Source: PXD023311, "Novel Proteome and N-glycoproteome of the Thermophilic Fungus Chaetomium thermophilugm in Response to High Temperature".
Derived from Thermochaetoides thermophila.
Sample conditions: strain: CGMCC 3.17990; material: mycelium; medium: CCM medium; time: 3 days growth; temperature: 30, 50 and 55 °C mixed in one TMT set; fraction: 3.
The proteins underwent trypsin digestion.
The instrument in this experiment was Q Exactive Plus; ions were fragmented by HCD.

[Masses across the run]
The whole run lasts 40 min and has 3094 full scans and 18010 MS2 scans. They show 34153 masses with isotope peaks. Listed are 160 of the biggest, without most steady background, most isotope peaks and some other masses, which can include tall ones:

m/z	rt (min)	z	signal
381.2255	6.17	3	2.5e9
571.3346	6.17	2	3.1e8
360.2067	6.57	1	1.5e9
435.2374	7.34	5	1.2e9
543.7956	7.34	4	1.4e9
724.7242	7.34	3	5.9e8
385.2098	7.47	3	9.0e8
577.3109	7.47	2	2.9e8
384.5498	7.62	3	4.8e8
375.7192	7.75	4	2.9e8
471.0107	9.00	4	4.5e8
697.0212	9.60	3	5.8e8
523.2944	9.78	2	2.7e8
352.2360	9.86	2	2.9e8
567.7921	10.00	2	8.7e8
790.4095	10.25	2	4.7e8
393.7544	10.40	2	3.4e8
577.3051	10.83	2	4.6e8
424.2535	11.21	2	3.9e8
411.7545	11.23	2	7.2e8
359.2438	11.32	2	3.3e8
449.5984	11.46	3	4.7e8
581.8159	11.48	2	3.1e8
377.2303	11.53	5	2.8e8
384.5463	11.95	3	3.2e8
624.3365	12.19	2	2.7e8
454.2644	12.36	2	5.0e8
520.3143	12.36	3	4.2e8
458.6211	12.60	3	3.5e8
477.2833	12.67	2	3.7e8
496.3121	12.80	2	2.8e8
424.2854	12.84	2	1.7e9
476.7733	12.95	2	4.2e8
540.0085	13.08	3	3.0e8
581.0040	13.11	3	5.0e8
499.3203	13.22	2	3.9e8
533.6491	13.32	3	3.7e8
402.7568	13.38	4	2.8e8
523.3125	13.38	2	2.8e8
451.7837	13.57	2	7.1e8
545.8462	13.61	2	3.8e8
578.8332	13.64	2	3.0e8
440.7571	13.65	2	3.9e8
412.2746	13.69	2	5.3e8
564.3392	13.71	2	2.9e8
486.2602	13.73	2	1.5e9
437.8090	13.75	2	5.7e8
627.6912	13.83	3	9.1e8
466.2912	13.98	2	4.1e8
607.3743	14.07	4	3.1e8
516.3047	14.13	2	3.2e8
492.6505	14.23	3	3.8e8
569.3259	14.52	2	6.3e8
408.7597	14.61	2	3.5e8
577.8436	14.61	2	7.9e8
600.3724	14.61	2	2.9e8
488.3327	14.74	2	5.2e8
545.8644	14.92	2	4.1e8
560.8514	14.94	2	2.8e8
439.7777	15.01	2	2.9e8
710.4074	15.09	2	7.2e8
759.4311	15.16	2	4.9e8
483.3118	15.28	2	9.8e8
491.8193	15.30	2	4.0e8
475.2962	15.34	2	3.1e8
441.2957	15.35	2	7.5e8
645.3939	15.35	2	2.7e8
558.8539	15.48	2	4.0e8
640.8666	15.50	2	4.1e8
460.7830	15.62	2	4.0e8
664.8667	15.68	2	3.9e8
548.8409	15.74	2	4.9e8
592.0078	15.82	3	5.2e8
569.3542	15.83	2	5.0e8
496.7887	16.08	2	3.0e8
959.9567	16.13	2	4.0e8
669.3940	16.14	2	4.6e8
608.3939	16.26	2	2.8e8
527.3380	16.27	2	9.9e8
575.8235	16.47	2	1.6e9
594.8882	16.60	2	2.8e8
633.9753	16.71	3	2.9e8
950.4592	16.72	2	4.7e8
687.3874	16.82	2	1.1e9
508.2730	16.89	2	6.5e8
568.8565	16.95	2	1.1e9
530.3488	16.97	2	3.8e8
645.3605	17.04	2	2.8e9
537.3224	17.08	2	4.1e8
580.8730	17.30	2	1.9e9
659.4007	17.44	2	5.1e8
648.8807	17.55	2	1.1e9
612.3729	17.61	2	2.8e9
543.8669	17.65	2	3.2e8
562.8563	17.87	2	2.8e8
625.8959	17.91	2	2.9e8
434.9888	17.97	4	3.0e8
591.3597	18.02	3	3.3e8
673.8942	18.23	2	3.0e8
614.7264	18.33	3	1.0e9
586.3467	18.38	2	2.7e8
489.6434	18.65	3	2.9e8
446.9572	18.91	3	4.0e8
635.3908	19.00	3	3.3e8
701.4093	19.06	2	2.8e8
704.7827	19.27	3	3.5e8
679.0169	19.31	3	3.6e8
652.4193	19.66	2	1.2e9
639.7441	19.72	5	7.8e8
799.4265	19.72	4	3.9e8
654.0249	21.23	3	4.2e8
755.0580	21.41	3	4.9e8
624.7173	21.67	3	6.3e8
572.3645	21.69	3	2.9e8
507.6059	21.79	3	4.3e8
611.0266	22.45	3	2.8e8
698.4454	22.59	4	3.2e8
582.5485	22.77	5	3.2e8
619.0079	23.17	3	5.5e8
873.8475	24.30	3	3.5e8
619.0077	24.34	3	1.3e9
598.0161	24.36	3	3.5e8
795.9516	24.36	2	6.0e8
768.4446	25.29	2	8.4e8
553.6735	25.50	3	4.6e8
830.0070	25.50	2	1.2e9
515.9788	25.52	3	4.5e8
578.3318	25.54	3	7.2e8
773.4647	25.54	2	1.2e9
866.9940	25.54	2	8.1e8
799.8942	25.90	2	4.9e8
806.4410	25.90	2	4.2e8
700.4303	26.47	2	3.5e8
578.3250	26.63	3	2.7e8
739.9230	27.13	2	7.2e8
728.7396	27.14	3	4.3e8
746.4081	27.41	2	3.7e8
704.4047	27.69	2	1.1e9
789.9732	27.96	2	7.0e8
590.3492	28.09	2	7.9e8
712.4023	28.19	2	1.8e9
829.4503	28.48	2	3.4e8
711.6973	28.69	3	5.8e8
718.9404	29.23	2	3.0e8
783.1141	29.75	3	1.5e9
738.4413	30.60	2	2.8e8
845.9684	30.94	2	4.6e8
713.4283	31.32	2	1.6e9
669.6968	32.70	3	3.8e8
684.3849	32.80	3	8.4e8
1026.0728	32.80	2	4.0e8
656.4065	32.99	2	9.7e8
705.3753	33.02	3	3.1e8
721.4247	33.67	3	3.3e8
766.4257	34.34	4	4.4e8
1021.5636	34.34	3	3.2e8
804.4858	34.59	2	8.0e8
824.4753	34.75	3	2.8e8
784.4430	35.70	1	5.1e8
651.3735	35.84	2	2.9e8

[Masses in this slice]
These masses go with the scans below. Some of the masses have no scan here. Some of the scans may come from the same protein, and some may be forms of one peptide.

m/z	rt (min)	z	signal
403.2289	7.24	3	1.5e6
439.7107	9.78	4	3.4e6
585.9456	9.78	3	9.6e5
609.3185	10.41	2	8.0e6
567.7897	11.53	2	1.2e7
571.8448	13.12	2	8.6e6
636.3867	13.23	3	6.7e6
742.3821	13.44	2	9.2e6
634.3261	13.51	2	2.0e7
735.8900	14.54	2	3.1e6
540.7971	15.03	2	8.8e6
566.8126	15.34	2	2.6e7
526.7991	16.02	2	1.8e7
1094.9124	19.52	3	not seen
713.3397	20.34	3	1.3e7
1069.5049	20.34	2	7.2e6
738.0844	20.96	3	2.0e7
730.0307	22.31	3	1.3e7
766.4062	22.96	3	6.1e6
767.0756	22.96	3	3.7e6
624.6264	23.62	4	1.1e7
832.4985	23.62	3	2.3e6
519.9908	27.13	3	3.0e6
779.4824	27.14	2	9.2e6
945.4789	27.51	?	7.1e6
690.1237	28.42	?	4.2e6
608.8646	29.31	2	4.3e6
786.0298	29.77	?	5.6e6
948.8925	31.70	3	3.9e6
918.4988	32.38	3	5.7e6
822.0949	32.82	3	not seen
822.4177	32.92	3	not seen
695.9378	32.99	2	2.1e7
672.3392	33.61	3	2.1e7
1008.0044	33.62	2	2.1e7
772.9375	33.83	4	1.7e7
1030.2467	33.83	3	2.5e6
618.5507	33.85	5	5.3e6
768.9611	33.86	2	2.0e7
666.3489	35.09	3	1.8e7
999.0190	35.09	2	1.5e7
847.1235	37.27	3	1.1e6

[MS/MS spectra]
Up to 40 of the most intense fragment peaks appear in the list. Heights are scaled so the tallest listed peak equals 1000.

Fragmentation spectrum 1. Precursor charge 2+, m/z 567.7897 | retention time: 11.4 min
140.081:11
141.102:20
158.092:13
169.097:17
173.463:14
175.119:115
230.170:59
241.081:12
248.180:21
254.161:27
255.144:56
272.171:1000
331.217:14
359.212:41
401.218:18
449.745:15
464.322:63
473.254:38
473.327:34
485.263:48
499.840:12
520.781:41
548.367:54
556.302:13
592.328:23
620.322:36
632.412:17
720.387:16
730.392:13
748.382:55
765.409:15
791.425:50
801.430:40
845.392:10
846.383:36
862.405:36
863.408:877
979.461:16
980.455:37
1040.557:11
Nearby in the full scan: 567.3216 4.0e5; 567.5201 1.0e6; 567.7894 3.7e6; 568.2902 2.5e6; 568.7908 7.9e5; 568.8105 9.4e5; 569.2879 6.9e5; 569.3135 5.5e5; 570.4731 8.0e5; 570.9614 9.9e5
Peptide matches:
#1 (tmt)-ENFQDPR, probability 90%
Ions assigned: y1 (175.119), y2 (272.171), b1 (359.212), b2 (473.254), b3 (620.322), b4 (748.382), b5 (863.408), y1-NH3 (158.092), y2-H2O (254.161), y2-NH3 (255.144), b5-H2O (845.392), b5-NH3 (846.383), a1 (331.217), a3 (592.328), a4 (720.387), intact tag (230.170)

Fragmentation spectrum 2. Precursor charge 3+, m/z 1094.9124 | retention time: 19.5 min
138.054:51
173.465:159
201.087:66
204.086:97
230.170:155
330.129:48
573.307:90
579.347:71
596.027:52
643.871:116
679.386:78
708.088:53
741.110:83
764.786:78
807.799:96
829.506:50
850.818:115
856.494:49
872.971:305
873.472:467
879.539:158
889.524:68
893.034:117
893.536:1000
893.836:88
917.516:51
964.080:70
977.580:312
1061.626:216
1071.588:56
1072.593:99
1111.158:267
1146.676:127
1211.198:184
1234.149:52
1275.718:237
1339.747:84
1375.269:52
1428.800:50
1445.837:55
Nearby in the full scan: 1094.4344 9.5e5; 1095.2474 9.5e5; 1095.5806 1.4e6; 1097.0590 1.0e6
Peptide matches:
#1 (tmt)-K(tmt)AEVEAAEAAK(tmt)PAPAVAEEQAEEADA, probability 99%
Ions assigned: b7^2 (579.347), b8^2 (643.871), b9^2 (679.386), b10 (1428.800), b11^2 (893.536), b13^2 (977.580), b15^2 (1061.626), b16^2 (1111.158), b17^2 (1146.676), b18^2 (1211.198), b19^2 (1275.718), b20^2 (1339.747), b21^2 (1375.269), internal AE (201.087), internal AEE (330.129), intact tag (230.170)

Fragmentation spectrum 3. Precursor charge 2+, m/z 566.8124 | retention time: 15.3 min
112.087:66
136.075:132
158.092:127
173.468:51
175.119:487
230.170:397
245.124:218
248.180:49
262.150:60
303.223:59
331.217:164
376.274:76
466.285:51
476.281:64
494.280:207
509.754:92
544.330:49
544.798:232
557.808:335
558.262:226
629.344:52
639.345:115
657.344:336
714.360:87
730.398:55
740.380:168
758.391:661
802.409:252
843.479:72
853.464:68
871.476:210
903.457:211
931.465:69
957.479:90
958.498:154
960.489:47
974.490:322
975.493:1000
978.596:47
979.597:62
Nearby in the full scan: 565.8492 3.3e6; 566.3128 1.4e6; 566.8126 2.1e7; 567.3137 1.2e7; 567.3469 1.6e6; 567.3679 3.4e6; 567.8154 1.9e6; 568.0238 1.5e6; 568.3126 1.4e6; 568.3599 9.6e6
Peptide matches:
#1 (tmt)-TYYTISR, probability 99%
Ions assigned: y1 (175.119), y2 (262.150), y4 (476.281), y5 (639.345), y6 (802.409), b1 (331.217), b2 (494.280), b3 (657.344), b4 (758.391), b5 (871.476), b6 (958.498), y1-NH3 (158.092), y2-NH3 (245.124), b4-H2O (740.380), b5-H2O (853.464), a1 (303.223), a2 (466.285), a3 (629.344), a4 (730.398), a5 (843.479), prec-H2O^2 (557.808), immonium R-NH3 (112.087), immonium Y (136.075), intact tag (230.170)

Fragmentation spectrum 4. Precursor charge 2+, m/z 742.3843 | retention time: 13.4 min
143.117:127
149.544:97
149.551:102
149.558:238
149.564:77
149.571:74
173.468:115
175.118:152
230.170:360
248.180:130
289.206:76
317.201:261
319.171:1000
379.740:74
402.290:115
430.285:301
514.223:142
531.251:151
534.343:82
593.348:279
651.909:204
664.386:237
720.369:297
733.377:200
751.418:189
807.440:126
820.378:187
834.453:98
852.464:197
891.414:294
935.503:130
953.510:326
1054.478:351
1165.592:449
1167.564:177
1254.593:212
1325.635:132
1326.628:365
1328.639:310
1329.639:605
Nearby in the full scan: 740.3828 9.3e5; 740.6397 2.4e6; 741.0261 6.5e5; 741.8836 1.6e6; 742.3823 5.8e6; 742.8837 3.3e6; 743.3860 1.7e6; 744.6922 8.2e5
Peptide matches:
#1 (tmt)-SLYASTTPDSGR, probability 99%
Ions assigned: y1 (175.118), y3 (319.171), y5 (531.251), y8 (820.378), y9 (891.414), y10 (1054.478), y11 (1167.564), b1 (317.201), b2 (430.285), b3 (593.348), b4 (664.386), b5 (751.418), b6 (852.464), b7 (953.510), b9 (1165.592), y5-NH3 (514.223), b6-H2O (834.453), b7-H2O (935.503), a1 (289.206), a2 (402.290), prec-H2O^2 (733.377), intact tag (230.170)

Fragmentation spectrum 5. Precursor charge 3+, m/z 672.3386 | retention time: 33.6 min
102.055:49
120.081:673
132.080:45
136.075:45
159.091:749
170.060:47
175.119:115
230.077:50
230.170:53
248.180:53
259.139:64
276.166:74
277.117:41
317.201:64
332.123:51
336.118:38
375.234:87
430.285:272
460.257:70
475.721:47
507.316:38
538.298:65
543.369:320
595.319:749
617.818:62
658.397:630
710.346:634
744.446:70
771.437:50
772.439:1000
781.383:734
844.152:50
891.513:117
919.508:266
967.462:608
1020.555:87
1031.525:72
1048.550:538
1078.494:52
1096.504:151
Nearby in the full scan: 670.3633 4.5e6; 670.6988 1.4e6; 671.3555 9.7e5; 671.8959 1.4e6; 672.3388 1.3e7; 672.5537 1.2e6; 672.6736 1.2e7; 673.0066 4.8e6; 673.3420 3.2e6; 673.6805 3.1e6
Peptide matches:
#1 (tmt)-SLLDNFEWADGYVTR, probability 99%
Ions assigned: y1 (175.119), y2 (276.166), y3 (375.234), y4 (538.298), y5 (595.319), y6 (710.346), y7 (781.383), y8 (967.462), y9 (1096.504), b1 (317.201), b2 (430.285), b3 (543.369), b4 (658.397), b5 (772.439), b6 (919.508), b7 (1048.550), y2-NH3 (259.139), y8-NH3^2 (475.721), y9-H2O (1078.494), b7-NH3 (1031.525), a5 (744.446), a6 (891.513), a7 (1020.555), internal DN (230.077), internal FE (277.117), internal DGY (336.118), immonium E (102.055), immonium F (120.081), immonium Y (136.075), immonium W (159.091), intact tag (230.170)

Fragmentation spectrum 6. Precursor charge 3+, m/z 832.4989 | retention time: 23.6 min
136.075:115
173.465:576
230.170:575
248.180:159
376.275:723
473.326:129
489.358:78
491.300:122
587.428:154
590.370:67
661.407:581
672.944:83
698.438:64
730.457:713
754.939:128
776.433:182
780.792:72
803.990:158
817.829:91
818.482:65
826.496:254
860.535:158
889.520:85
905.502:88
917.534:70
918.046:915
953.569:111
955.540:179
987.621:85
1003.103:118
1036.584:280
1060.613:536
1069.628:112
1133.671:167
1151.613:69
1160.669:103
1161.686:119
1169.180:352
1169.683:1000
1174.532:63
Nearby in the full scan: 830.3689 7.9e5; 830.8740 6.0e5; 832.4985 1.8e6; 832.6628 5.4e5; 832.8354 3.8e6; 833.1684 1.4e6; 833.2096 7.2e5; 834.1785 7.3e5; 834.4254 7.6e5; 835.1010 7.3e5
Peptide matches:
#1 (tmt)-K(tmt)VATEK(tmt)DFLDAVDK(tmt), probability 99%
Ions assigned: y1 (376.275), y2 (491.300), y3 (590.370), y4 (661.407), y5 (776.433), y6 (889.520), y7 (1036.584), y8 (1151.613), y9^2 (754.939), y12^2 (905.502), b1 (587.428), b5 (987.621), b6^2 (672.944), b7^2 (730.457), b8^2 (803.990), b9^2 (860.535), b10^2 (918.046), b11^2 (953.569), b12^2 (1003.103), b13^2 (1060.613), prec-H2O^3 (826.496), intact tag (230.170)

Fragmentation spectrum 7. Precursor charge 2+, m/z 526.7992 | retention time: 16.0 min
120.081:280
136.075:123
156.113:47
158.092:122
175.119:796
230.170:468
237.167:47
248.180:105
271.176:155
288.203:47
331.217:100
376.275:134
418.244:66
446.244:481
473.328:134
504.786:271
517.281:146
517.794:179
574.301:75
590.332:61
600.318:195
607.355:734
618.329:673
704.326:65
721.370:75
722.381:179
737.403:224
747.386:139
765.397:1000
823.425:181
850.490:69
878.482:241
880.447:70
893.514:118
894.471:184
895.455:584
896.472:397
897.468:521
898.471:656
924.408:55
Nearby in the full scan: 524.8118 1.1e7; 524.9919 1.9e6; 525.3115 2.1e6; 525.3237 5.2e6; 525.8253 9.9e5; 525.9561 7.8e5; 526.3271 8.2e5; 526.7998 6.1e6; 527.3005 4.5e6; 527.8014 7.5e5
Peptide matches:
#1 (tmt)-TDATFIR, probability 99%
Ions assigned: y1 (175.119), y2 (288.203), y5 (607.355), y6 (722.381), b1 (331.217), b2 (446.244), b3 (517.281), b4 (618.329), b5 (765.397), b6 (878.482), y1-NH3 (158.092), y2-NH3 (271.176), y5-NH3 (590.332), b4-H2O (600.318), b5-H2O (747.386), a5 (737.403), a6 (850.490), prec-H2O^2 (517.794), immonium F (120.081), intact tag (230.170)

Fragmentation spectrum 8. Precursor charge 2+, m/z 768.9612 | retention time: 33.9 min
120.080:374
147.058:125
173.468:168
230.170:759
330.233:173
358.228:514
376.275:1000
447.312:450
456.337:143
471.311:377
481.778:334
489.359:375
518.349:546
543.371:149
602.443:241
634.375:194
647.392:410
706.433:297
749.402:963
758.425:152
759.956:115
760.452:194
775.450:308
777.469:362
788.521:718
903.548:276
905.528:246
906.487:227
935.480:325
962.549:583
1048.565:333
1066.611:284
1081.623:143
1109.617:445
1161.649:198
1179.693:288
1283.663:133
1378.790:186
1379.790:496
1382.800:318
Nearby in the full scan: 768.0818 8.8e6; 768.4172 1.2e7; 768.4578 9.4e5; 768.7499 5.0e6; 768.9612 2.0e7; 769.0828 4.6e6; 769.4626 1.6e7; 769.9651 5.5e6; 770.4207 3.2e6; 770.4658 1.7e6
Peptide matches:
#1 (tmt)-QLYDWLLK(tmt), probability 99%
Ions assigned: y1 (376.275), y2 (489.359), y3 (602.443), y4 (788.521), y5 (903.548), y6 (1066.611), y7 (1179.693), b1 (358.228), b2 (471.311), b3 (634.375), b4 (749.402), b5 (935.480), b6 (1048.565), b7 (1161.649), a1 (330.233), prec-H2O^2 (759.956), prec-NH3^2 (760.452), intact tag (230.170)

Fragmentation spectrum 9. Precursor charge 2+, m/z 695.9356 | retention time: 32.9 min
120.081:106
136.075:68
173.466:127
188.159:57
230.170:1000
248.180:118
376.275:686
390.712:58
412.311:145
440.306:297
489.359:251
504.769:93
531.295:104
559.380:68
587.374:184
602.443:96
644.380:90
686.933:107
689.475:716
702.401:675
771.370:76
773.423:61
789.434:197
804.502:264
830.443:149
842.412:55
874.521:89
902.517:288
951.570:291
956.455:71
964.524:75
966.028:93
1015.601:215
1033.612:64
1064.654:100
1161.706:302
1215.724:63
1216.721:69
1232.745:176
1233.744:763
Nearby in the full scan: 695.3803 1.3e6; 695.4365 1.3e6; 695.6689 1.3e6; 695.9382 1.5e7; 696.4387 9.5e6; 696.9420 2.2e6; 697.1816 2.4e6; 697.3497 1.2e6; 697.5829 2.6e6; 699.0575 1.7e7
Peptide matches:
#1 (tmt)-PLFDSLIK(tmt), probability 99%
Ions assigned: y1 (376.275), y2 (489.359), y3 (602.443), y4 (689.475), y5 (804.502), y6 (951.570), y7 (1064.654), b2 (440.306), b3 (587.374), b4 (702.401), b5 (789.434), b6 (902.517), b7 (1015.601), a2 (412.311), a3 (559.380), a6 (874.521), prec-H2O^2 (686.933), immonium F (120.081), intact tag (230.170)

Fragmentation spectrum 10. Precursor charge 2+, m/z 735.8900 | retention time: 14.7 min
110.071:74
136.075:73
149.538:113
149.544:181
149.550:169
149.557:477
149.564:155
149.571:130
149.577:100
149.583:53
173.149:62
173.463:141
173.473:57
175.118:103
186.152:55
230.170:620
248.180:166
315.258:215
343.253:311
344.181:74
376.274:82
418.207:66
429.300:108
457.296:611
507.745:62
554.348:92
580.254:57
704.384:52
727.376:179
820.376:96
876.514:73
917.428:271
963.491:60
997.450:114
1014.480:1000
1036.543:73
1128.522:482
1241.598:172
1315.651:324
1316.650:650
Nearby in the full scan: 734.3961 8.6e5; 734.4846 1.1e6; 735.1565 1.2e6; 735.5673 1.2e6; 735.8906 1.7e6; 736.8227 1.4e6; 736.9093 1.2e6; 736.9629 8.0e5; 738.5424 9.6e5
Peptide matches:
#1 (tmt)-LNPPPQC(cam)PYR, probability 99%
Ions assigned: y1 (175.118), y6 (820.376), y7 (917.428), y8 (1014.480), y8^2 (507.745), y9 (1128.522), b1 (343.253), b2 (457.296), b3 (554.348), b6 (876.514), b7 (1036.543), y3-NH3 (418.207), y8-NH3 (997.450), a1 (315.258), a2 (429.300), prec-NH3^2 (727.376), internal PPPQC(cam) (580.254), immonium Y (136.075), intact tag (230.170)

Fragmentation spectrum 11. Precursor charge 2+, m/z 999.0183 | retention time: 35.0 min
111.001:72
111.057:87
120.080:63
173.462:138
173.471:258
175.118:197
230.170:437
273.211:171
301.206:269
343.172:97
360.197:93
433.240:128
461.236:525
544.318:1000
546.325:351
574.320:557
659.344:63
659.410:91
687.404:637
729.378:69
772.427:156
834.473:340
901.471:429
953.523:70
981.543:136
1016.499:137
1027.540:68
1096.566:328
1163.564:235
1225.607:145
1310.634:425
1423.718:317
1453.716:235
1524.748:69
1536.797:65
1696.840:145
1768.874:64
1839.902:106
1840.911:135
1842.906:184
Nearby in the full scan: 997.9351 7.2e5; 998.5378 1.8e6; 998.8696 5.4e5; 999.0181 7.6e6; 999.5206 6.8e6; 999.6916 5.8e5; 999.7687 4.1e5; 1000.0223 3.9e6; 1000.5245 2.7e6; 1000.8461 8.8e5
Peptide matches:
#1 (tmt)-AC(cam)IIFFDEIDAIGGAR, probability 99%
Ions assigned: y1 (175.118), y4 (360.197), y6 (544.318), y7 (659.344), y8 (772.427), y9 (901.471), y10 (1016.499), y11 (1163.564), y12 (1310.634), y13 (1423.718), y14 (1536.797), y15 (1696.840), b1 (301.206), b2 (461.236), b3 (574.320), b4 (687.404), b5 (834.473), b6 (981.543), b7 (1096.566), b8 (1225.607), b10 (1453.716), b11 (1524.748), y4-NH3 (343.172), a1 (273.211), a2 (433.240), a3 (546.325), a4 (659.410), immonium F (120.080), intact tag (230.170)

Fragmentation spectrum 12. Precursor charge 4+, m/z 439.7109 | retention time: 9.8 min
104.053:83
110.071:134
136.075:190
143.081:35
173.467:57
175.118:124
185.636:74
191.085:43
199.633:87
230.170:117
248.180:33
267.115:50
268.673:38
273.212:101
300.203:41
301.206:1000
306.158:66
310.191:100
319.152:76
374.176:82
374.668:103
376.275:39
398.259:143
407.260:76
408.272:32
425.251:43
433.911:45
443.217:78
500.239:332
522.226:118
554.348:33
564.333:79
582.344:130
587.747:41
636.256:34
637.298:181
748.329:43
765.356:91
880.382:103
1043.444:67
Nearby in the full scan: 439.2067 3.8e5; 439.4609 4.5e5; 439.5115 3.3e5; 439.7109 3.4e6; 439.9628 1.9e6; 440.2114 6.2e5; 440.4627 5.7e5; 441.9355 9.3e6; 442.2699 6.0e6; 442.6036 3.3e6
Peptide matches:
#1 (tmt)-APPSMYDQHGHMR, probability 99%
Ions assigned: y1 (175.118), y2 (306.158), y3 (443.217), y4 (500.239), y5 (637.298), y5^2 (319.152), y6 (765.356), y7 (880.382), y8 (1043.444), y8^2 (522.226), y9^2 (587.747), b1 (301.206), b2 (398.259), b4 (582.344), y6-NH3 (748.329), y6-NH3^2 (374.668), b4-H2O (564.333), a1 (273.212), a4 (554.348), immonium M (104.053), immonium H (110.071), immonium Y (136.075), intact tag (230.170)

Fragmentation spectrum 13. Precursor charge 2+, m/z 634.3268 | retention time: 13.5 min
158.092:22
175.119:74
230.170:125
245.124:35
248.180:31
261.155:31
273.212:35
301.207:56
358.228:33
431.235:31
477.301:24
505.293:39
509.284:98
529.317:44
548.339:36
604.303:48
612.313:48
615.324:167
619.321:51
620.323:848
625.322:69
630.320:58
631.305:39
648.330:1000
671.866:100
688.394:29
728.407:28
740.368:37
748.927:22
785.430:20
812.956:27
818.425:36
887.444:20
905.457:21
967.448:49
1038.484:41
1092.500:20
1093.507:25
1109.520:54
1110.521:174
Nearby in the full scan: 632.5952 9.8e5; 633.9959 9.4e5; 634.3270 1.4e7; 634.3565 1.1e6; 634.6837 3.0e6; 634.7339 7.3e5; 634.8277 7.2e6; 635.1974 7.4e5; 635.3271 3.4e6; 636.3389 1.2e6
Peptide matches:
#1 (tmt)-AGFDPTSTSR, probability 99%
Ions assigned: y1 (175.119), y6 (648.330), y9 (967.448), b1 (301.207), b2 (358.228), b3 (505.293), b4 (620.323), b6 (818.425), b7 (905.457), y1-NH3 (158.092), y2-NH3 (245.124), y6-H2O (630.320), y6-NH3 (631.305), b7-H2O (887.444), a1 (273.212), a3 (477.301), prec-H2O^2 (625.322), intact tag (230.170)

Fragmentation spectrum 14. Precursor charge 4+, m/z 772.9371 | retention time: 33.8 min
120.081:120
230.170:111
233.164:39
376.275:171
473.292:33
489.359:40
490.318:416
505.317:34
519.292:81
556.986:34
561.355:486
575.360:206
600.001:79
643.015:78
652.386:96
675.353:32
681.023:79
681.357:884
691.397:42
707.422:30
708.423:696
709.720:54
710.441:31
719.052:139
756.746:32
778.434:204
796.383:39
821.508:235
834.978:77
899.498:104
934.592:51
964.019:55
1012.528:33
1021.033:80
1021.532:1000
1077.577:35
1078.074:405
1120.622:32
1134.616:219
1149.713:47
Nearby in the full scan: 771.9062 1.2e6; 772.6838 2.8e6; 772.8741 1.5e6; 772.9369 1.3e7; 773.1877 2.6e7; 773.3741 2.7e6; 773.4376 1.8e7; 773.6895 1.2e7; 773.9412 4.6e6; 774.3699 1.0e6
Peptide matches:
#1 (tmt)-RK(tmt)PPPDGFSDIEEDLLIFANK(tmt), probability 99%
Ions assigned: y1 (376.275), y2 (490.318), y3 (561.355), y4 (708.423), y5 (821.508), y6 (934.592), b6 (1149.713), b6^2 (575.360), b10^2 (778.434), b10^3 (519.292), b11^2 (834.978), b11^3 (556.986), b12^2 (899.498), b12^3 (600.001), b13^2 (964.019), b13^3 (643.015), b14^2 (1021.532), b14^3 (681.357), b15^2 (1078.074), b15^3 (719.052), b16^2 (1134.616), b16^3 (756.746), y2-NH3 (473.292), y4-NH3 (691.397), b14-H2O^2 (1012.528), immonium F (120.081), intact tag (230.170)

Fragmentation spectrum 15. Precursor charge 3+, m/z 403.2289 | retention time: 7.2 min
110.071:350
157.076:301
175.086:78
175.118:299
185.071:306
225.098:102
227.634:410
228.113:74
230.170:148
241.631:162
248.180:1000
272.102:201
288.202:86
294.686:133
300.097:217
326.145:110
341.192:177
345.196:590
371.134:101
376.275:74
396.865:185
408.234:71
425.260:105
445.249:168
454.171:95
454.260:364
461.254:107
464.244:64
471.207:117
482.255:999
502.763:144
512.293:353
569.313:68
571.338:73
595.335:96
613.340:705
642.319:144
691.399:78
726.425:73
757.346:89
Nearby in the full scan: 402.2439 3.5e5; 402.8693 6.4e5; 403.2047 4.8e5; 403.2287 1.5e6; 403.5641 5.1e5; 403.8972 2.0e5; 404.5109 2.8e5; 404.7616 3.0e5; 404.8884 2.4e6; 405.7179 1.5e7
Peptide matches:
#1 (tmt)-DHITSHIR, probability 99%
Ions assigned: y1 (175.118), y2 (288.202), y3 (425.260), y4 (512.293), y5 (613.340), y6 (726.425), b1 (345.196), b2 (482.255), b2^2 (241.631), b3 (595.335), y3-NH3 (408.234), b2-H2O (464.244), a2 (454.260), internal SH (225.098), internal TSH (326.145), immonium H (110.071), intact tag (230.170)

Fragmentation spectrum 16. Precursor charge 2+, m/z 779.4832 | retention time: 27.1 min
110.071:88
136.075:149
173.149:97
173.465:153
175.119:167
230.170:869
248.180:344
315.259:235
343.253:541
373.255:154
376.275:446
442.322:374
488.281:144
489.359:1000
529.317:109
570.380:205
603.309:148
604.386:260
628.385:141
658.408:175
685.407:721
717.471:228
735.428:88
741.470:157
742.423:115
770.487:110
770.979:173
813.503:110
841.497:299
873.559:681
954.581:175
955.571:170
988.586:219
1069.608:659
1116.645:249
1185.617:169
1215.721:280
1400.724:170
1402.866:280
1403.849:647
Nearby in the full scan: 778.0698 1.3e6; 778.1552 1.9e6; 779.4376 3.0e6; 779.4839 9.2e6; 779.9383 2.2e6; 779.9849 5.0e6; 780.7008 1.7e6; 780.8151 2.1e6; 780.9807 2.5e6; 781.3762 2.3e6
Peptide matches:
#1 (tmt)-LVQN(deam)GVIDLK(tmt), probability 99%
Ions assigned: y1 (376.275), y2 (489.359), y3 (604.386), y4 (717.471), y6 (873.559), y7 (988.586), y8 (1116.645), y9 (1215.721), b1 (343.253), b2 (442.322), b3 (570.380), b4 (685.407), b5 (742.423), b6 (841.497), b7 (954.581), b8 (1069.608), a1 (315.259), a6 (813.503), intact tag (230.170)

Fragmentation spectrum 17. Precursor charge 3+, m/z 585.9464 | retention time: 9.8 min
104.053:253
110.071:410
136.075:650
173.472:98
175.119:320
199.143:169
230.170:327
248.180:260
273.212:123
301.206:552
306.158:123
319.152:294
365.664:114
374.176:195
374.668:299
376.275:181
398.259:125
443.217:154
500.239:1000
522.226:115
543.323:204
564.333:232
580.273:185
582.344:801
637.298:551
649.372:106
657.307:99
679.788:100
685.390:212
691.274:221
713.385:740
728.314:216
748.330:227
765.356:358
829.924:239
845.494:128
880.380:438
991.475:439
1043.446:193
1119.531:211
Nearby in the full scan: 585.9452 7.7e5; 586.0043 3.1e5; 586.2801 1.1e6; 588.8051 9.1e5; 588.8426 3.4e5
The same neutral mass as scan 12, at another charge and at about the same time. Recurring here: that scan's y3, y4, y5, y5^2, y6, y7, y8 and y8^2.
Peptide matches:
#1 (tmt)-APPSMYDQHGHMR, probability 99%
Ions assigned: y1 (175.119), y2 (306.158), y3 (443.217), y4 (500.239), y5 (637.298), y5^2 (319.152), y6 (765.356), y7 (880.380), y8 (1043.446), y8^2 (522.226), y11^2 (679.788), y12^2 (728.314), b1 (301.206), b2 (398.259), b4 (582.344), b5 (713.385), b7 (991.475), b8 (1119.531), b10^2 (657.307), y6-NH3 (748.330), y6-NH3^2 (374.668), b4-H2O (564.333), a1 (273.212), a5 (685.390), prec-NH3^3 (580.273), internal PPSMYD (691.274), immonium M (104.053), immonium H (110.071), immonium Y (136.075), intact tag (230.170)

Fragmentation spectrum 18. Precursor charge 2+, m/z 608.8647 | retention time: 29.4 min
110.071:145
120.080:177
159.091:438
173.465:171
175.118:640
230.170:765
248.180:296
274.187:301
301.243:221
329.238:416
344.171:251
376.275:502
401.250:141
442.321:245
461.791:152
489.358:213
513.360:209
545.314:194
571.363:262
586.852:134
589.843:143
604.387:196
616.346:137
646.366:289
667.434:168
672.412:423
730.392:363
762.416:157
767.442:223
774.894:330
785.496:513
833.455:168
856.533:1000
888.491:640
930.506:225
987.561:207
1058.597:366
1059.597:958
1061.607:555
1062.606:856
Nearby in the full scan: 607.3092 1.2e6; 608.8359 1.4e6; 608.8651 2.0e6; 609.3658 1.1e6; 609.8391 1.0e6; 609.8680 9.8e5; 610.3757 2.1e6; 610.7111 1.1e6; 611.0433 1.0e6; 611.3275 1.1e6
Peptide matches:
#1 (tmt)-VLETLAWR, probability 99%
Ions assigned: y1 (175.118), y4 (545.314), y5 (646.366), y7 (888.491), b1 (329.238), b2 (442.321), b3 (571.363), b4 (672.412), b5 (785.496), b6 (856.533), y2-NH3 (344.171), a1 (301.243), immonium W (159.091), intact tag (230.170)

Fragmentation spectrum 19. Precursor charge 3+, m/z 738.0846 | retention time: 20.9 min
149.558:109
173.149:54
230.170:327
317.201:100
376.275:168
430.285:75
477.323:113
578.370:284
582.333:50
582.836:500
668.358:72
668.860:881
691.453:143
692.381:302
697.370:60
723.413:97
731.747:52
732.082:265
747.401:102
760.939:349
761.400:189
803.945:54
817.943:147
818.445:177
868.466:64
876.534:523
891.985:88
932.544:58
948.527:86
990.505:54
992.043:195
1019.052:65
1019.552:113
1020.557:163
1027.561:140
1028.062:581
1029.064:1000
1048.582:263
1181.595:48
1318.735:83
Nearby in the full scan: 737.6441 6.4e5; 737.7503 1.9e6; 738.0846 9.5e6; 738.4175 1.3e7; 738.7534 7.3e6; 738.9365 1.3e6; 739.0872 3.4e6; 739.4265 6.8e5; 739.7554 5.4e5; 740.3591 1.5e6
Peptide matches: unidentified

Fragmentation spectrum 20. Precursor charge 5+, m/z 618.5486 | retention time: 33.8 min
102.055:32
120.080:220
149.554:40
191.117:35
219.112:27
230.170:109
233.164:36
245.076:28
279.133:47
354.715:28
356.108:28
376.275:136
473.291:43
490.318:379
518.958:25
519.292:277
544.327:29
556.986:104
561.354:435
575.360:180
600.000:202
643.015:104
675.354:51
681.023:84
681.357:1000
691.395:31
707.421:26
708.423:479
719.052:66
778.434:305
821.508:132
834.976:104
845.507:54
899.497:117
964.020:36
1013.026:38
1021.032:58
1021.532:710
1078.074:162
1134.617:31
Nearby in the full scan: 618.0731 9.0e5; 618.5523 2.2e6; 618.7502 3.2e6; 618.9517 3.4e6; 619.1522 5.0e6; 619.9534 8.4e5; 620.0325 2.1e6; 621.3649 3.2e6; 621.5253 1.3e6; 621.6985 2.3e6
Same neutral mass as scan 14, in a different charge state and at about the same time. Recurring here: that scan's b15^2, b15^3, b16^2, y1, y2, y3, y4 and y5.
Peptide matches:
#1 (tmt)-RK(tmt)PPPDGFSDIEEDLLIFANK(tmt), probability 99%
Ions assigned: y1 (376.275), y2 (490.318), y3 (561.354), y4 (708.423), y4^2 (354.715), y5 (821.508), b6^2 (575.360), b10^2 (778.434), b10^3 (519.292), b11^2 (834.976), b11^3 (556.986), b12^2 (899.497), b12^3 (600.000), b13^2 (964.020), b13^3 (643.015), b14^2 (1021.532), b14^3 (681.357), b15^2 (1078.074), b15^3 (719.052), b16^2 (1134.617), y2-NH3 (473.291), y3-NH3 (544.327), y4-NH3 (691.395), b14-NH3^2 (1013.026), internal FA-CO (191.117), internal FA (219.112), internal ED (245.076), immonium E (102.055), immonium F (120.080), intact tag (230.170)

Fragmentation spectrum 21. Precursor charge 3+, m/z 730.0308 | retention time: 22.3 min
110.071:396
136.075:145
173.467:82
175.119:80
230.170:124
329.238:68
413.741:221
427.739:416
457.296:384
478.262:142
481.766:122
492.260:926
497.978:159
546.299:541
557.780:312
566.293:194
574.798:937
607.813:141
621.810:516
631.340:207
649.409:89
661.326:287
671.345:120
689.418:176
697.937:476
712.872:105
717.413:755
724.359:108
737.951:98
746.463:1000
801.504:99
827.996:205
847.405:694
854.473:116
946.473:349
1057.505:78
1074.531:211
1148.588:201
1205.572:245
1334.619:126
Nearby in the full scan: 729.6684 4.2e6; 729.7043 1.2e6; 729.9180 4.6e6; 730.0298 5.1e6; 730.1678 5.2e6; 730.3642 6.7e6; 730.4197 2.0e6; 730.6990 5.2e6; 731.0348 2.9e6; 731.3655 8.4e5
Peptide matches:
#1 (tmt)-VQPYHEMQVWDGVSGAR, probability 99%
Ions assigned: y1 (175.119), y6 (546.299), y7 (661.326), y8 (847.405), y9 (946.473), y10 (1074.531), y11 (1205.572), y12 (1334.619), b1 (329.238), b2 (457.296), b4 (717.413), b5 (854.473), b5^2 (427.739), b6^2 (492.260), b7^2 (557.780), b8^2 (621.810), b9^2 (671.345), y10-NH3 (1057.505), a4 (689.418), prec-NH3^3 (724.359), immonium H (110.071), immonium Y (136.075), intact tag (230.170)

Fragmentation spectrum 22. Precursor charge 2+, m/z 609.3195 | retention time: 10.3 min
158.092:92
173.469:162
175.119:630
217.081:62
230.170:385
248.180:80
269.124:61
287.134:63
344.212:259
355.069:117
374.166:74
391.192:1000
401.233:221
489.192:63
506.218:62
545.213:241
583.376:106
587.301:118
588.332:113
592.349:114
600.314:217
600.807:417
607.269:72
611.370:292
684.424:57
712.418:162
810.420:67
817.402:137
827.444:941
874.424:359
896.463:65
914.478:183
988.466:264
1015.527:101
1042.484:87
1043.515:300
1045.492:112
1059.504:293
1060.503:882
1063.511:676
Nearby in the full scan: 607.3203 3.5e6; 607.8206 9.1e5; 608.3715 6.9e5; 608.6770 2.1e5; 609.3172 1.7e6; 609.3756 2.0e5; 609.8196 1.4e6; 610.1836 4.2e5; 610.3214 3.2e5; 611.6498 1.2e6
Peptide matches:
#1 (tmt)-NGPLTDSER, probability 99%
Ions assigned: y1 (175.119), y3 (391.192), y4 (506.218), y5 (607.269), y7 (817.402), y8 (874.424), b1 (344.212), b2 (401.233), b4 (611.370), b5 (712.418), b6 (827.444), b7 (914.478), b8 (1043.515), y1-NH3 (158.092), y2-NH3 (287.134), y3-NH3 (374.166), y4-NH3 (489.192), b6-NH3 (810.420), b7-H2O (896.463), a4 (583.376), a5 (684.424), a8 (1015.527), prec-H2O^2 (600.314), prec-NH3^2 (600.807), internal TD (217.081), intact tag (230.170)

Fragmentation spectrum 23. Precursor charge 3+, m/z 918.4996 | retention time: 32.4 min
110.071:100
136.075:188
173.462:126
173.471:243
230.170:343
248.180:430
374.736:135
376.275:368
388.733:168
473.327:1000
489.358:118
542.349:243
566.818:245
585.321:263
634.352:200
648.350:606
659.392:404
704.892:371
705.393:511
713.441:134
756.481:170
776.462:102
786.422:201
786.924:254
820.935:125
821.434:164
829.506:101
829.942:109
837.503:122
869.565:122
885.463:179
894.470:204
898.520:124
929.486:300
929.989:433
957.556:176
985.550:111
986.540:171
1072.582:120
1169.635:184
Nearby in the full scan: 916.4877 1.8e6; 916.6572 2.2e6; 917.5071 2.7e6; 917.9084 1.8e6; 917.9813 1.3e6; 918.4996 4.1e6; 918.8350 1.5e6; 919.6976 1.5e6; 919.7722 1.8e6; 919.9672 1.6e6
Peptide matches:
#1 (tmt)-LGGSLVINM(ox)GTVDDDALANYIK(tmt), probability 60%
#2 none of these, probability 40%
Ions assigned: y1 (376.275), y2 (489.358), y5 (837.503), b6 (756.481), b7 (869.565), immonium Y (136.075), intact tag (230.170)

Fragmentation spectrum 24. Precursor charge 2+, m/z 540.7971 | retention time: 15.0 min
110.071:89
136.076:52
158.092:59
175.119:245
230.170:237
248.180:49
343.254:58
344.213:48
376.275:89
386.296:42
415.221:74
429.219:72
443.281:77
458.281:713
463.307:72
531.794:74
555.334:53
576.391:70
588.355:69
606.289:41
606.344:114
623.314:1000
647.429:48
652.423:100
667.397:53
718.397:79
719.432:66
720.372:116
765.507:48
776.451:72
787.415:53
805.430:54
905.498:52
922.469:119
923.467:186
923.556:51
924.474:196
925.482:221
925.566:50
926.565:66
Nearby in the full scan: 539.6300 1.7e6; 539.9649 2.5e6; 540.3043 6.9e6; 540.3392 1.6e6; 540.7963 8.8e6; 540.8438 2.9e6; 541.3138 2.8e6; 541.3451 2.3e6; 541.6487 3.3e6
Peptide matches:
#1 (tmt)-LDPYSTR, probability 99%
Ions assigned: y1 (175.119), y5 (623.314), b1 (343.254), b2 (458.281), b3 (555.334), b4 (718.397), b5 (805.430), y1-NH3 (158.092), y5-NH3 (606.289), b5-H2O (787.415), prec-H2O^2 (531.794), immonium Y (136.076), intact tag (230.170)

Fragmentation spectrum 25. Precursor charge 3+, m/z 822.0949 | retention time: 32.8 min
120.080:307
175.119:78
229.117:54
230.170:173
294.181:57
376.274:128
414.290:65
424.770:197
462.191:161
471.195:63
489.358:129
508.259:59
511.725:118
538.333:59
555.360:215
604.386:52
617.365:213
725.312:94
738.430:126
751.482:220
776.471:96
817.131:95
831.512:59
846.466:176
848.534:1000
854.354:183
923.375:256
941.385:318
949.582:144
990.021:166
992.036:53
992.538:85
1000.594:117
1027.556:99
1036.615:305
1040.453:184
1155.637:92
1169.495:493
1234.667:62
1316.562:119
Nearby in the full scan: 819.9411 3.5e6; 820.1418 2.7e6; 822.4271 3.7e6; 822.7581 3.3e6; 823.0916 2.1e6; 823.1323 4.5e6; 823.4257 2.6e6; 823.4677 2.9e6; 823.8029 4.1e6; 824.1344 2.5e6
Peptide matches:
#1 (tmt)-YNGC(cam)ESVEFLSTPPVPGLLR, probability 90%
Ions assigned: y1 (175.119), y5 (555.360), y7 (751.482), y8 (848.534), y8^2 (424.770), y9 (949.582), y10 (1036.615), y5-NH3 (538.333), y8-NH3 (831.512), b6-NH3 (923.375), internal VE (229.117), internal PPV (294.181), immonium F (120.080), intact tag (230.170)

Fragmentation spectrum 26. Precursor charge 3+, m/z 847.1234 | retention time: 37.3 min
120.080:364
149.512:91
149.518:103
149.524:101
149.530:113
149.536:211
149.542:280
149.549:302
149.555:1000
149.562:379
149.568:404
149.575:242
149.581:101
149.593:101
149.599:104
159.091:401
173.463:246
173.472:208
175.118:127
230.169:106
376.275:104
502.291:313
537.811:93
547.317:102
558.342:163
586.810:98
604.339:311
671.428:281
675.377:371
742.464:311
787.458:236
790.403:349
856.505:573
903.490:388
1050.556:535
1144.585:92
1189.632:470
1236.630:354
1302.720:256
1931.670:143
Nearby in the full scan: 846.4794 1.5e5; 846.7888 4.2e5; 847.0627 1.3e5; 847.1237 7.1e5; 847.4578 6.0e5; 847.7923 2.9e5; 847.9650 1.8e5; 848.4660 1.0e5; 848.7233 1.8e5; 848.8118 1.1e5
Peptide matches:
#1 (tmt)-QVTLANFADLWFLDAGATTVR picked at isotope +1, probability 99%
Ions assigned: y1 (175.118), y5 (547.317), y6 (604.339), y7 (675.377), y8 (790.403), y9 (903.490), y10 (1050.556), y11 (1236.630), b3 (558.342), b4 (671.428), b5 (742.464), b6 (856.505), b9 (1189.632), b10 (1302.720), immonium F (120.080), immonium W (159.091), intact tag (230.169)

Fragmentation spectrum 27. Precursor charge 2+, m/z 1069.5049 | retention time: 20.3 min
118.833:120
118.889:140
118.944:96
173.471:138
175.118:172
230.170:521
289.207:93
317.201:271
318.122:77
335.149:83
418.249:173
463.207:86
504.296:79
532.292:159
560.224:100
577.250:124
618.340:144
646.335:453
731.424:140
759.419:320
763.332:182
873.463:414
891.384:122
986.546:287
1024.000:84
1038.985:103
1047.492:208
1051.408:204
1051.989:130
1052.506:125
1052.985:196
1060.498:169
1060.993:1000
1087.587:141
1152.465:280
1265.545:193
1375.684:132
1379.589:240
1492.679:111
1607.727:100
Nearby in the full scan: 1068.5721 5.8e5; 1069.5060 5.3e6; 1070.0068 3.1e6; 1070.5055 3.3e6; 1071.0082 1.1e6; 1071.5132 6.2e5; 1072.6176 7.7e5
Peptide matches:
#1 (tmt)-STNNLNLTC(cam)QWNQC(cam)R, probability 99%
Ions assigned: y1 (175.118), y2 (335.149), y3 (463.207), y4 (577.250), y5 (763.332), y6 (891.384), y7 (1051.408), y8 (1152.465), y9 (1265.545), y10 (1379.589), y11 (1492.679), b1 (317.201), b2 (418.249), b3 (532.292), b4 (646.335), b5 (759.419), b6 (873.463), b7 (986.546), b8 (1087.587), b10 (1375.684), y2-NH3 (318.122), y4-NH3 (560.224), a1 (289.207), a3 (504.296), a4 (618.340), a5 (731.424), prec-H2O^2 (1060.498), prec-NH3^2 (1060.993), intact tag (230.170)

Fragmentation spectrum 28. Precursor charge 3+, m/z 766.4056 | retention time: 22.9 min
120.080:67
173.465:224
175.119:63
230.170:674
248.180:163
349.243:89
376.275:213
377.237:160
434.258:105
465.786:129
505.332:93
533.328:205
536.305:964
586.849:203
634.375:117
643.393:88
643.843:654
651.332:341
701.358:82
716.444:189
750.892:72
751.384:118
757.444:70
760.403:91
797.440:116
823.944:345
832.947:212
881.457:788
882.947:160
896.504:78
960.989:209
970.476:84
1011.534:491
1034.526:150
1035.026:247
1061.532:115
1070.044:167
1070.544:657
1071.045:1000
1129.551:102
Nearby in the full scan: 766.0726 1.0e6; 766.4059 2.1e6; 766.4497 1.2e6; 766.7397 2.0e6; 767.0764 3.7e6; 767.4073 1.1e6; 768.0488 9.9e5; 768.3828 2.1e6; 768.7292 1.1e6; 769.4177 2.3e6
Peptide matches:
#1 (tmt)-FGVTYVDYK(tmt)DN(deam)C(cam)K(tmt), probability 99%
Ions assigned: y1 (376.275), y2 (536.305), y3 (651.332), y6^2 (643.843), y7^2 (701.358), y8^2 (750.892), y10^2 (882.947), y12^2 (960.989), b1 (377.237), b2 (434.258), b3 (533.328), b4 (634.375), b5 (797.440), b6 (896.504), b7 (1011.534), b10^2 (823.944), b11^2 (881.457), a1 (349.243), a3 (505.332), prec-H2O^3 (760.403), internal DYK(tmt)D (751.384), immonium F (120.080), intact tag (230.170)

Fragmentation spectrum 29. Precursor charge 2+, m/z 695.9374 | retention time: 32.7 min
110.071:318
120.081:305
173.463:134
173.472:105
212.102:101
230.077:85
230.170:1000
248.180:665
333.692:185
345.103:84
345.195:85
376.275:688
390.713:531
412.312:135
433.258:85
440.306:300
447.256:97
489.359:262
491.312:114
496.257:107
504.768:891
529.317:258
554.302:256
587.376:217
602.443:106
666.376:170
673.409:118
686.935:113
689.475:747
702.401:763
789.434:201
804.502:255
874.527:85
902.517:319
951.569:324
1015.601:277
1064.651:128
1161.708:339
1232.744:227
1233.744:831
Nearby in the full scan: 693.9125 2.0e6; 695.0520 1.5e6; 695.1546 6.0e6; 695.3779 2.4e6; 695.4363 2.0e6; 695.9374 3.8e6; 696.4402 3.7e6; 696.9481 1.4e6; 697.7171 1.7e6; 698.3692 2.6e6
The same precursor as scan 9 and at about the same time. Recurring here: scan 9's b7, y1, y2, y3, y4, y5, y6 and y7.
Peptide matches:
#1 (tmt)-PLFDSLIK(tmt), probability 99%
Ions assigned: y1 (376.275), y2 (489.359), y3 (602.443), y4 (689.475), y5 (804.502), y6 (951.569), y7 (1064.651), b2 (440.306), b3 (587.376), b4 (702.401), b5 (789.434), b6 (902.517), b7 (1015.601), a2 (412.312), a6 (874.527), prec-H2O^2 (686.935), immonium F (120.081), intact tag (230.170)

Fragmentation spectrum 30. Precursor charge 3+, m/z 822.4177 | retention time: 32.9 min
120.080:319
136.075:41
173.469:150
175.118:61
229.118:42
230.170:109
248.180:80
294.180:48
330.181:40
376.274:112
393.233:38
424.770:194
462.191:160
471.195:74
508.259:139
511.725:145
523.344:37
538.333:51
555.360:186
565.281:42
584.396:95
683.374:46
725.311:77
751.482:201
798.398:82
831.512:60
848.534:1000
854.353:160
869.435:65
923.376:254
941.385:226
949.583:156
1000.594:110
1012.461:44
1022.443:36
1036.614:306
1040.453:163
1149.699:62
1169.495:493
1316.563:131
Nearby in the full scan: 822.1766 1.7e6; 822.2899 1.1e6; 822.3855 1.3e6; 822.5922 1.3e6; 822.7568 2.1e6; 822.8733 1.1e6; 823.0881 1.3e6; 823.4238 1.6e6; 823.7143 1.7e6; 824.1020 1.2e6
Against scan 25, this peptide measures about 0.97 Da heavier. Recurring here: that scan's y1, y5, y7, y8, y8^2, y9 and y10.
Peptide matches:
#1 (tmt)-YN(deam)GC(cam)ESVEFLSTPPVPGLLR, probability 90%
Ions assigned: y1 (175.118), y5 (555.360), y7 (751.482), y8 (848.534), y8^2 (424.770), y9 (949.583), y10 (1036.614), y11 (1149.699), b1 (393.233), b2 (508.259), b3 (565.281), b4 (725.311), b5 (854.353), b6 (941.385), b7 (1040.453), b8 (1169.495), b9 (1316.563), y5-NH3 (538.333), y8-NH3 (831.512), b6-H2O (923.376), b7-H2O (1022.443), a7 (1012.461), internal VE (229.118), internal PPV (294.180), immonium F (120.080), immonium Y (136.075), intact tag (230.170)

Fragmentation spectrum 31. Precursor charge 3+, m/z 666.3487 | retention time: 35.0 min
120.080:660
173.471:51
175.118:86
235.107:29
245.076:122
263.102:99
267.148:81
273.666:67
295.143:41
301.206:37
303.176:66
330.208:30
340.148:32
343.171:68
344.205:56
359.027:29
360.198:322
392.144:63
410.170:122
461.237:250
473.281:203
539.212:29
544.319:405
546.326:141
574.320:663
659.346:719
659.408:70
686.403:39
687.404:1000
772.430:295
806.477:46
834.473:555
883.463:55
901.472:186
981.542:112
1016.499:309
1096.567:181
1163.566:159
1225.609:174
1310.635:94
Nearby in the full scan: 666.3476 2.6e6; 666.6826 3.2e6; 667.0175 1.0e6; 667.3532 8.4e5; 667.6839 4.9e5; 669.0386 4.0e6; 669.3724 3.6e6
The same neutral mass as scan 11, in a different charge state and at about the same time. The peaks in common include scan 11's y4, y6, y7, y8, y9, y10, y11 and y12.
Peptide matches:
#1 (tmt)-AC(cam)IIFFDEIDAIGGAR, probability 99%
Ions assigned: y1 (175.118), y3 (303.176), y4 (360.198), y5 (473.281), y6 (544.319), y7 (659.346), y8 (772.430), y9 (901.472), y10 (1016.499), y11 (1163.566), y12 (1310.635), b1 (301.206), b2 (461.237), b3 (574.320), b4 (687.404), b5 (834.473), b6 (981.542), b7 (1096.567), b8 (1225.609), y4-NH3 (343.171), y9-H2O (883.463), a3 (546.326), a4 (659.408), a5 (806.477), internal FD-CO (235.107), internal DE (245.076), internal FD (263.102), internal FF-CO (267.148), internal FF (295.143), internal FDE (392.144), internal FFD (410.170), internal FFDE (539.212), immonium F (120.080)

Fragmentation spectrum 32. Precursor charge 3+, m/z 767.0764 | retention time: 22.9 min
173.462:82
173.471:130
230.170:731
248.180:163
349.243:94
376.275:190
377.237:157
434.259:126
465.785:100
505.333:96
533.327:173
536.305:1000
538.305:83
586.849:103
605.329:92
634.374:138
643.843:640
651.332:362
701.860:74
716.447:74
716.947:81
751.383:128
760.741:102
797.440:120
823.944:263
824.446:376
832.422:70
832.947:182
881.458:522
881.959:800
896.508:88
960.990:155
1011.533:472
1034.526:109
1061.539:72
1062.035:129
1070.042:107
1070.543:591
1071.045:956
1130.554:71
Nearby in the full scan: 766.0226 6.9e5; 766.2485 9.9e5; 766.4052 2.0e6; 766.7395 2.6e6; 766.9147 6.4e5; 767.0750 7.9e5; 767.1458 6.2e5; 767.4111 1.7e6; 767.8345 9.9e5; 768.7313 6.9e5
Peptide matches:
#1 (tmt)-FGVTYVDYK(tmt)DN(deam)C(cam)K(tmt) picked at isotope +2, probability 90%
Ions assigned: y1 (376.275), y2 (536.305), y3 (651.332), y6^2 (643.843), y9^2 (832.422), y12^2 (960.990), b1 (377.237), b2 (434.259), b3 (533.327), b4 (634.374), b5 (797.440), b6 (896.508), b7 (1011.533), b10^2 (823.944), b11^2 (881.458), a1 (349.243), a3 (505.333), internal DYK(tmt)D (751.383), intact tag (230.170), b10^2 13C (824.446), b11^2 13C (881.959)

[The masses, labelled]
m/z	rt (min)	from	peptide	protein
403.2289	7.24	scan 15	(tmt)-DHITSHIR	C2H2-type domain-containing protein (G0S5Z1)
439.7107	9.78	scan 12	(tmt)-APPSMYDQHGHMR	C2H2-type domain-containing protein (G0S5Z1)
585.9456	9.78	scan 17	(tmt)-APPSMYDQHGHMR	C2H2-type domain-containing protein (G0S5Z1)
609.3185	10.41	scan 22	(tmt)-NGPLTDSER	Putative phosphatidylinositol transporter protein (G0SHD5)
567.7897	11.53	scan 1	(tmt)-ENFQDPR	Isoamyl alcohol oxidase-like protein (G0SEM1)
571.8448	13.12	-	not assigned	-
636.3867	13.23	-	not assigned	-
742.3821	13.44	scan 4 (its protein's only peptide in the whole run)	(tmt)-SLYASTTPDSGR	Pre-mRNA-splicing factor PRP46 (G0S066) (rests on one peptide)
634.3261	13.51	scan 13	(tmt)-AGFDPTSTSR	Caffeine-induced death protein Cid2 (G0S4M5)
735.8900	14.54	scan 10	(tmt)-LNPPPQC(cam)PYR	Isoamyl alcohol oxidase-like protein (G0SEM1)
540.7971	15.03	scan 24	(tmt)-LDPYSTR	Caffeine-induced death protein Cid2 (G0S4M5)
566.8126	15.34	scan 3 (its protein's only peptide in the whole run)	(tmt)-TYYTISR	Reticulon-like protein (G0S8M4) (rests on one peptide)
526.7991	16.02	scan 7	(tmt)-TDATFIR	26S proteasome regulatory subunit 7 homolog (G0SBR1)
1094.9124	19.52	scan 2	(tmt)-K(tmt)AEVEAAEAAK(tmt)PAPAVAEEQAEEADA	beta-glucosidase (G0SHK8)
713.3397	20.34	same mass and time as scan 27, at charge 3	(tmt)-STNNLNLTC(cam)QWNQC(cam)R	C2H2-type domain-containing protein (G0S5Z1)
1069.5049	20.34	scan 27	(tmt)-STNNLNLTC(cam)QWNQC(cam)R	C2H2-type domain-containing protein (G0S5Z1)
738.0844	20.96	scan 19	not assigned	-
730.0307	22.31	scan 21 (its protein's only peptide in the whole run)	(tmt)-VQPYHEMQVWDGVSGAR	Ubiquinone biosynthesis monooxygenase-like protein (G0SCG2) (rests on one peptide)
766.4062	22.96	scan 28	(tmt)-FGVTYVDYK(tmt)DN(deam)C(cam)K(tmt)	beta-glucosidase (G0SHK8)
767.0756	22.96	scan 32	(tmt)-FGVTYVDYK(tmt)DN(deam)C(cam)K(tmt) picked at isotope +2	beta-glucosidase (G0SHK8)
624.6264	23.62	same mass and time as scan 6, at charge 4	(tmt)-K(tmt)VATEK(tmt)DFLDAVDK(tmt)	26S proteasome regulatory subunit 7 homolog (G0SBR1)
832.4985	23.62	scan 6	(tmt)-K(tmt)VATEK(tmt)DFLDAVDK(tmt)	26S proteasome regulatory subunit 7 homolog (G0SBR1)
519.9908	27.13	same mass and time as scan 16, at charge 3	(tmt)-LVQN(deam)GVIDLK(tmt)	L-arabinitol 4-dehydrogenase (G0SCT3)
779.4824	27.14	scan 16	(tmt)-LVQN(deam)GVIDLK(tmt)	L-arabinitol 4-dehydrogenase (G0SCT3)
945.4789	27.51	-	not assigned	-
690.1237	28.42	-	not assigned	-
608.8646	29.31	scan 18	(tmt)-VLETLAWR	Putative phosphatidylinositol transporter protein (G0SHD5)
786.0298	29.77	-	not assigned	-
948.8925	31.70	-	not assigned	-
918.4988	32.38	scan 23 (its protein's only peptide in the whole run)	(tmt)-LGGSLVINM(ox)GTVDDDALANYIK(tmt) (uncertain)	Thiamine biosynthetic bifunctional enzyme-like protein (G0S545), if the peptide is right (rests on one peptide)
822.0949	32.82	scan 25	(tmt)-YNGC(cam)ESVEFLSTPPVPGLLR	L-arabinitol 4-dehydrogenase (G0SCT3)
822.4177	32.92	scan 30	(tmt)-YN(deam)GC(cam)ESVEFLSTPPVPGLLR	L-arabinitol 4-dehydrogenase (G0SCT3)
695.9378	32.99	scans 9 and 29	(tmt)-PLFDSLIK(tmt)	beta-glucosidase (G0SHK8)
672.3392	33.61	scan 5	(tmt)-SLLDNFEWADGYVTR	beta-glucosidase (G0SHK8)
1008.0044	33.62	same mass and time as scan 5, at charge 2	(tmt)-SLLDNFEWADGYVTR	beta-glucosidase (G0SHK8)
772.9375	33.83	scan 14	(tmt)-RK(tmt)PPPDGFSDIEEDLLIFANK(tmt)	Putative bud site selection protein (G0S4Q2)
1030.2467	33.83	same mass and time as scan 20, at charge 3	(tmt)-RK(tmt)PPPDGFSDIEEDLLIFANK(tmt)	Putative bud site selection protein (G0S4Q2)
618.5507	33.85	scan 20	(tmt)-RK(tmt)PPPDGFSDIEEDLLIFANK(tmt)	Putative bud site selection protein (G0S4Q2)
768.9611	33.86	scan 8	(tmt)-QLYDWLLK(tmt)	Putative bud site selection protein (G0S4Q2)
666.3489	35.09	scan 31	(tmt)-AC(cam)IIFFDEIDAIGGAR	26S proteasome regulatory subunit 7 homolog (G0SBR1)
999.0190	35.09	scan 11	(tmt)-AC(cam)IIFFDEIDAIGGAR	26S proteasome regulatory subunit 7 homolog (G0SBR1)
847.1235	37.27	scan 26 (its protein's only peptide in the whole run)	(tmt)-QVTLANFADLWFLDAGATTVR picked at isotope +1	Putative aspergillopepsin protein (G0SC15) (rests on one peptide)

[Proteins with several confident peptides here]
- Scans 1 and 10: 2 peptides of Isoamyl alcohol oxidase-like protein (CTHT_0064240, G0SEM1, Chaetomium thermophilum). These scans cover residues 27-36 and 466-472 of its 627 residues.
- Scans 2, 5, 9, 28, 29 and 32: 4 peptides of beta-glucosidase (CTHT_0070390, G0SHK8, Chaetomium thermophilum). These scans cover residues 428-455 and 467-500 of its 500 residues.
- Scans 6, 7, 11 and 31: 3 peptides of 26S proteasome regulatory subunit 7 homolog (CTHT_0054470, G0SBR1, Chaetomium thermophilum). These scans cover residues 235-241, 271-286 and 404-417 of its 435 residues.
- Scans 8, 14 and 20: 2 peptides of Putative bud site selection protein (CTHT_0023130, G0S4Q2, Chaetomium thermophilum). These scans cover residues 10-30 and 75-82 of its 148 residues.
- Scans 12, 15, 17 and 27: 3 peptides of C2H2-type domain-containing protein (CTHT_0025430, G0S5Z1, Chaetomium thermophilum). These scans cover residues 191-205, 212-219 and 277-289 of its 715 residues.
- Scans 13 and 24: 2 peptides of Caffeine-induced death protein Cid2 (CTHT_0031540, G0S4M5, Chaetomium thermophilum). These scans cover residues 49-58 and 128-134 of its 197 residues.
- Scans 16, 25 and 30: 2 peptides of L-arabinitol 4-dehydrogenase (CTHT_0058340, G0SCT3, Chaetomium thermophilum). These scans cover residues 135-154 and 337-346 of its 381 residues.
- Scans 18 and 22: 2 peptides of Putative phosphatidylinositol transporter protein (CTHT_0069640, G0SHD5, Chaetomium thermophilum). These scans cover residues 51-59 and 85-92 of its 384 residues.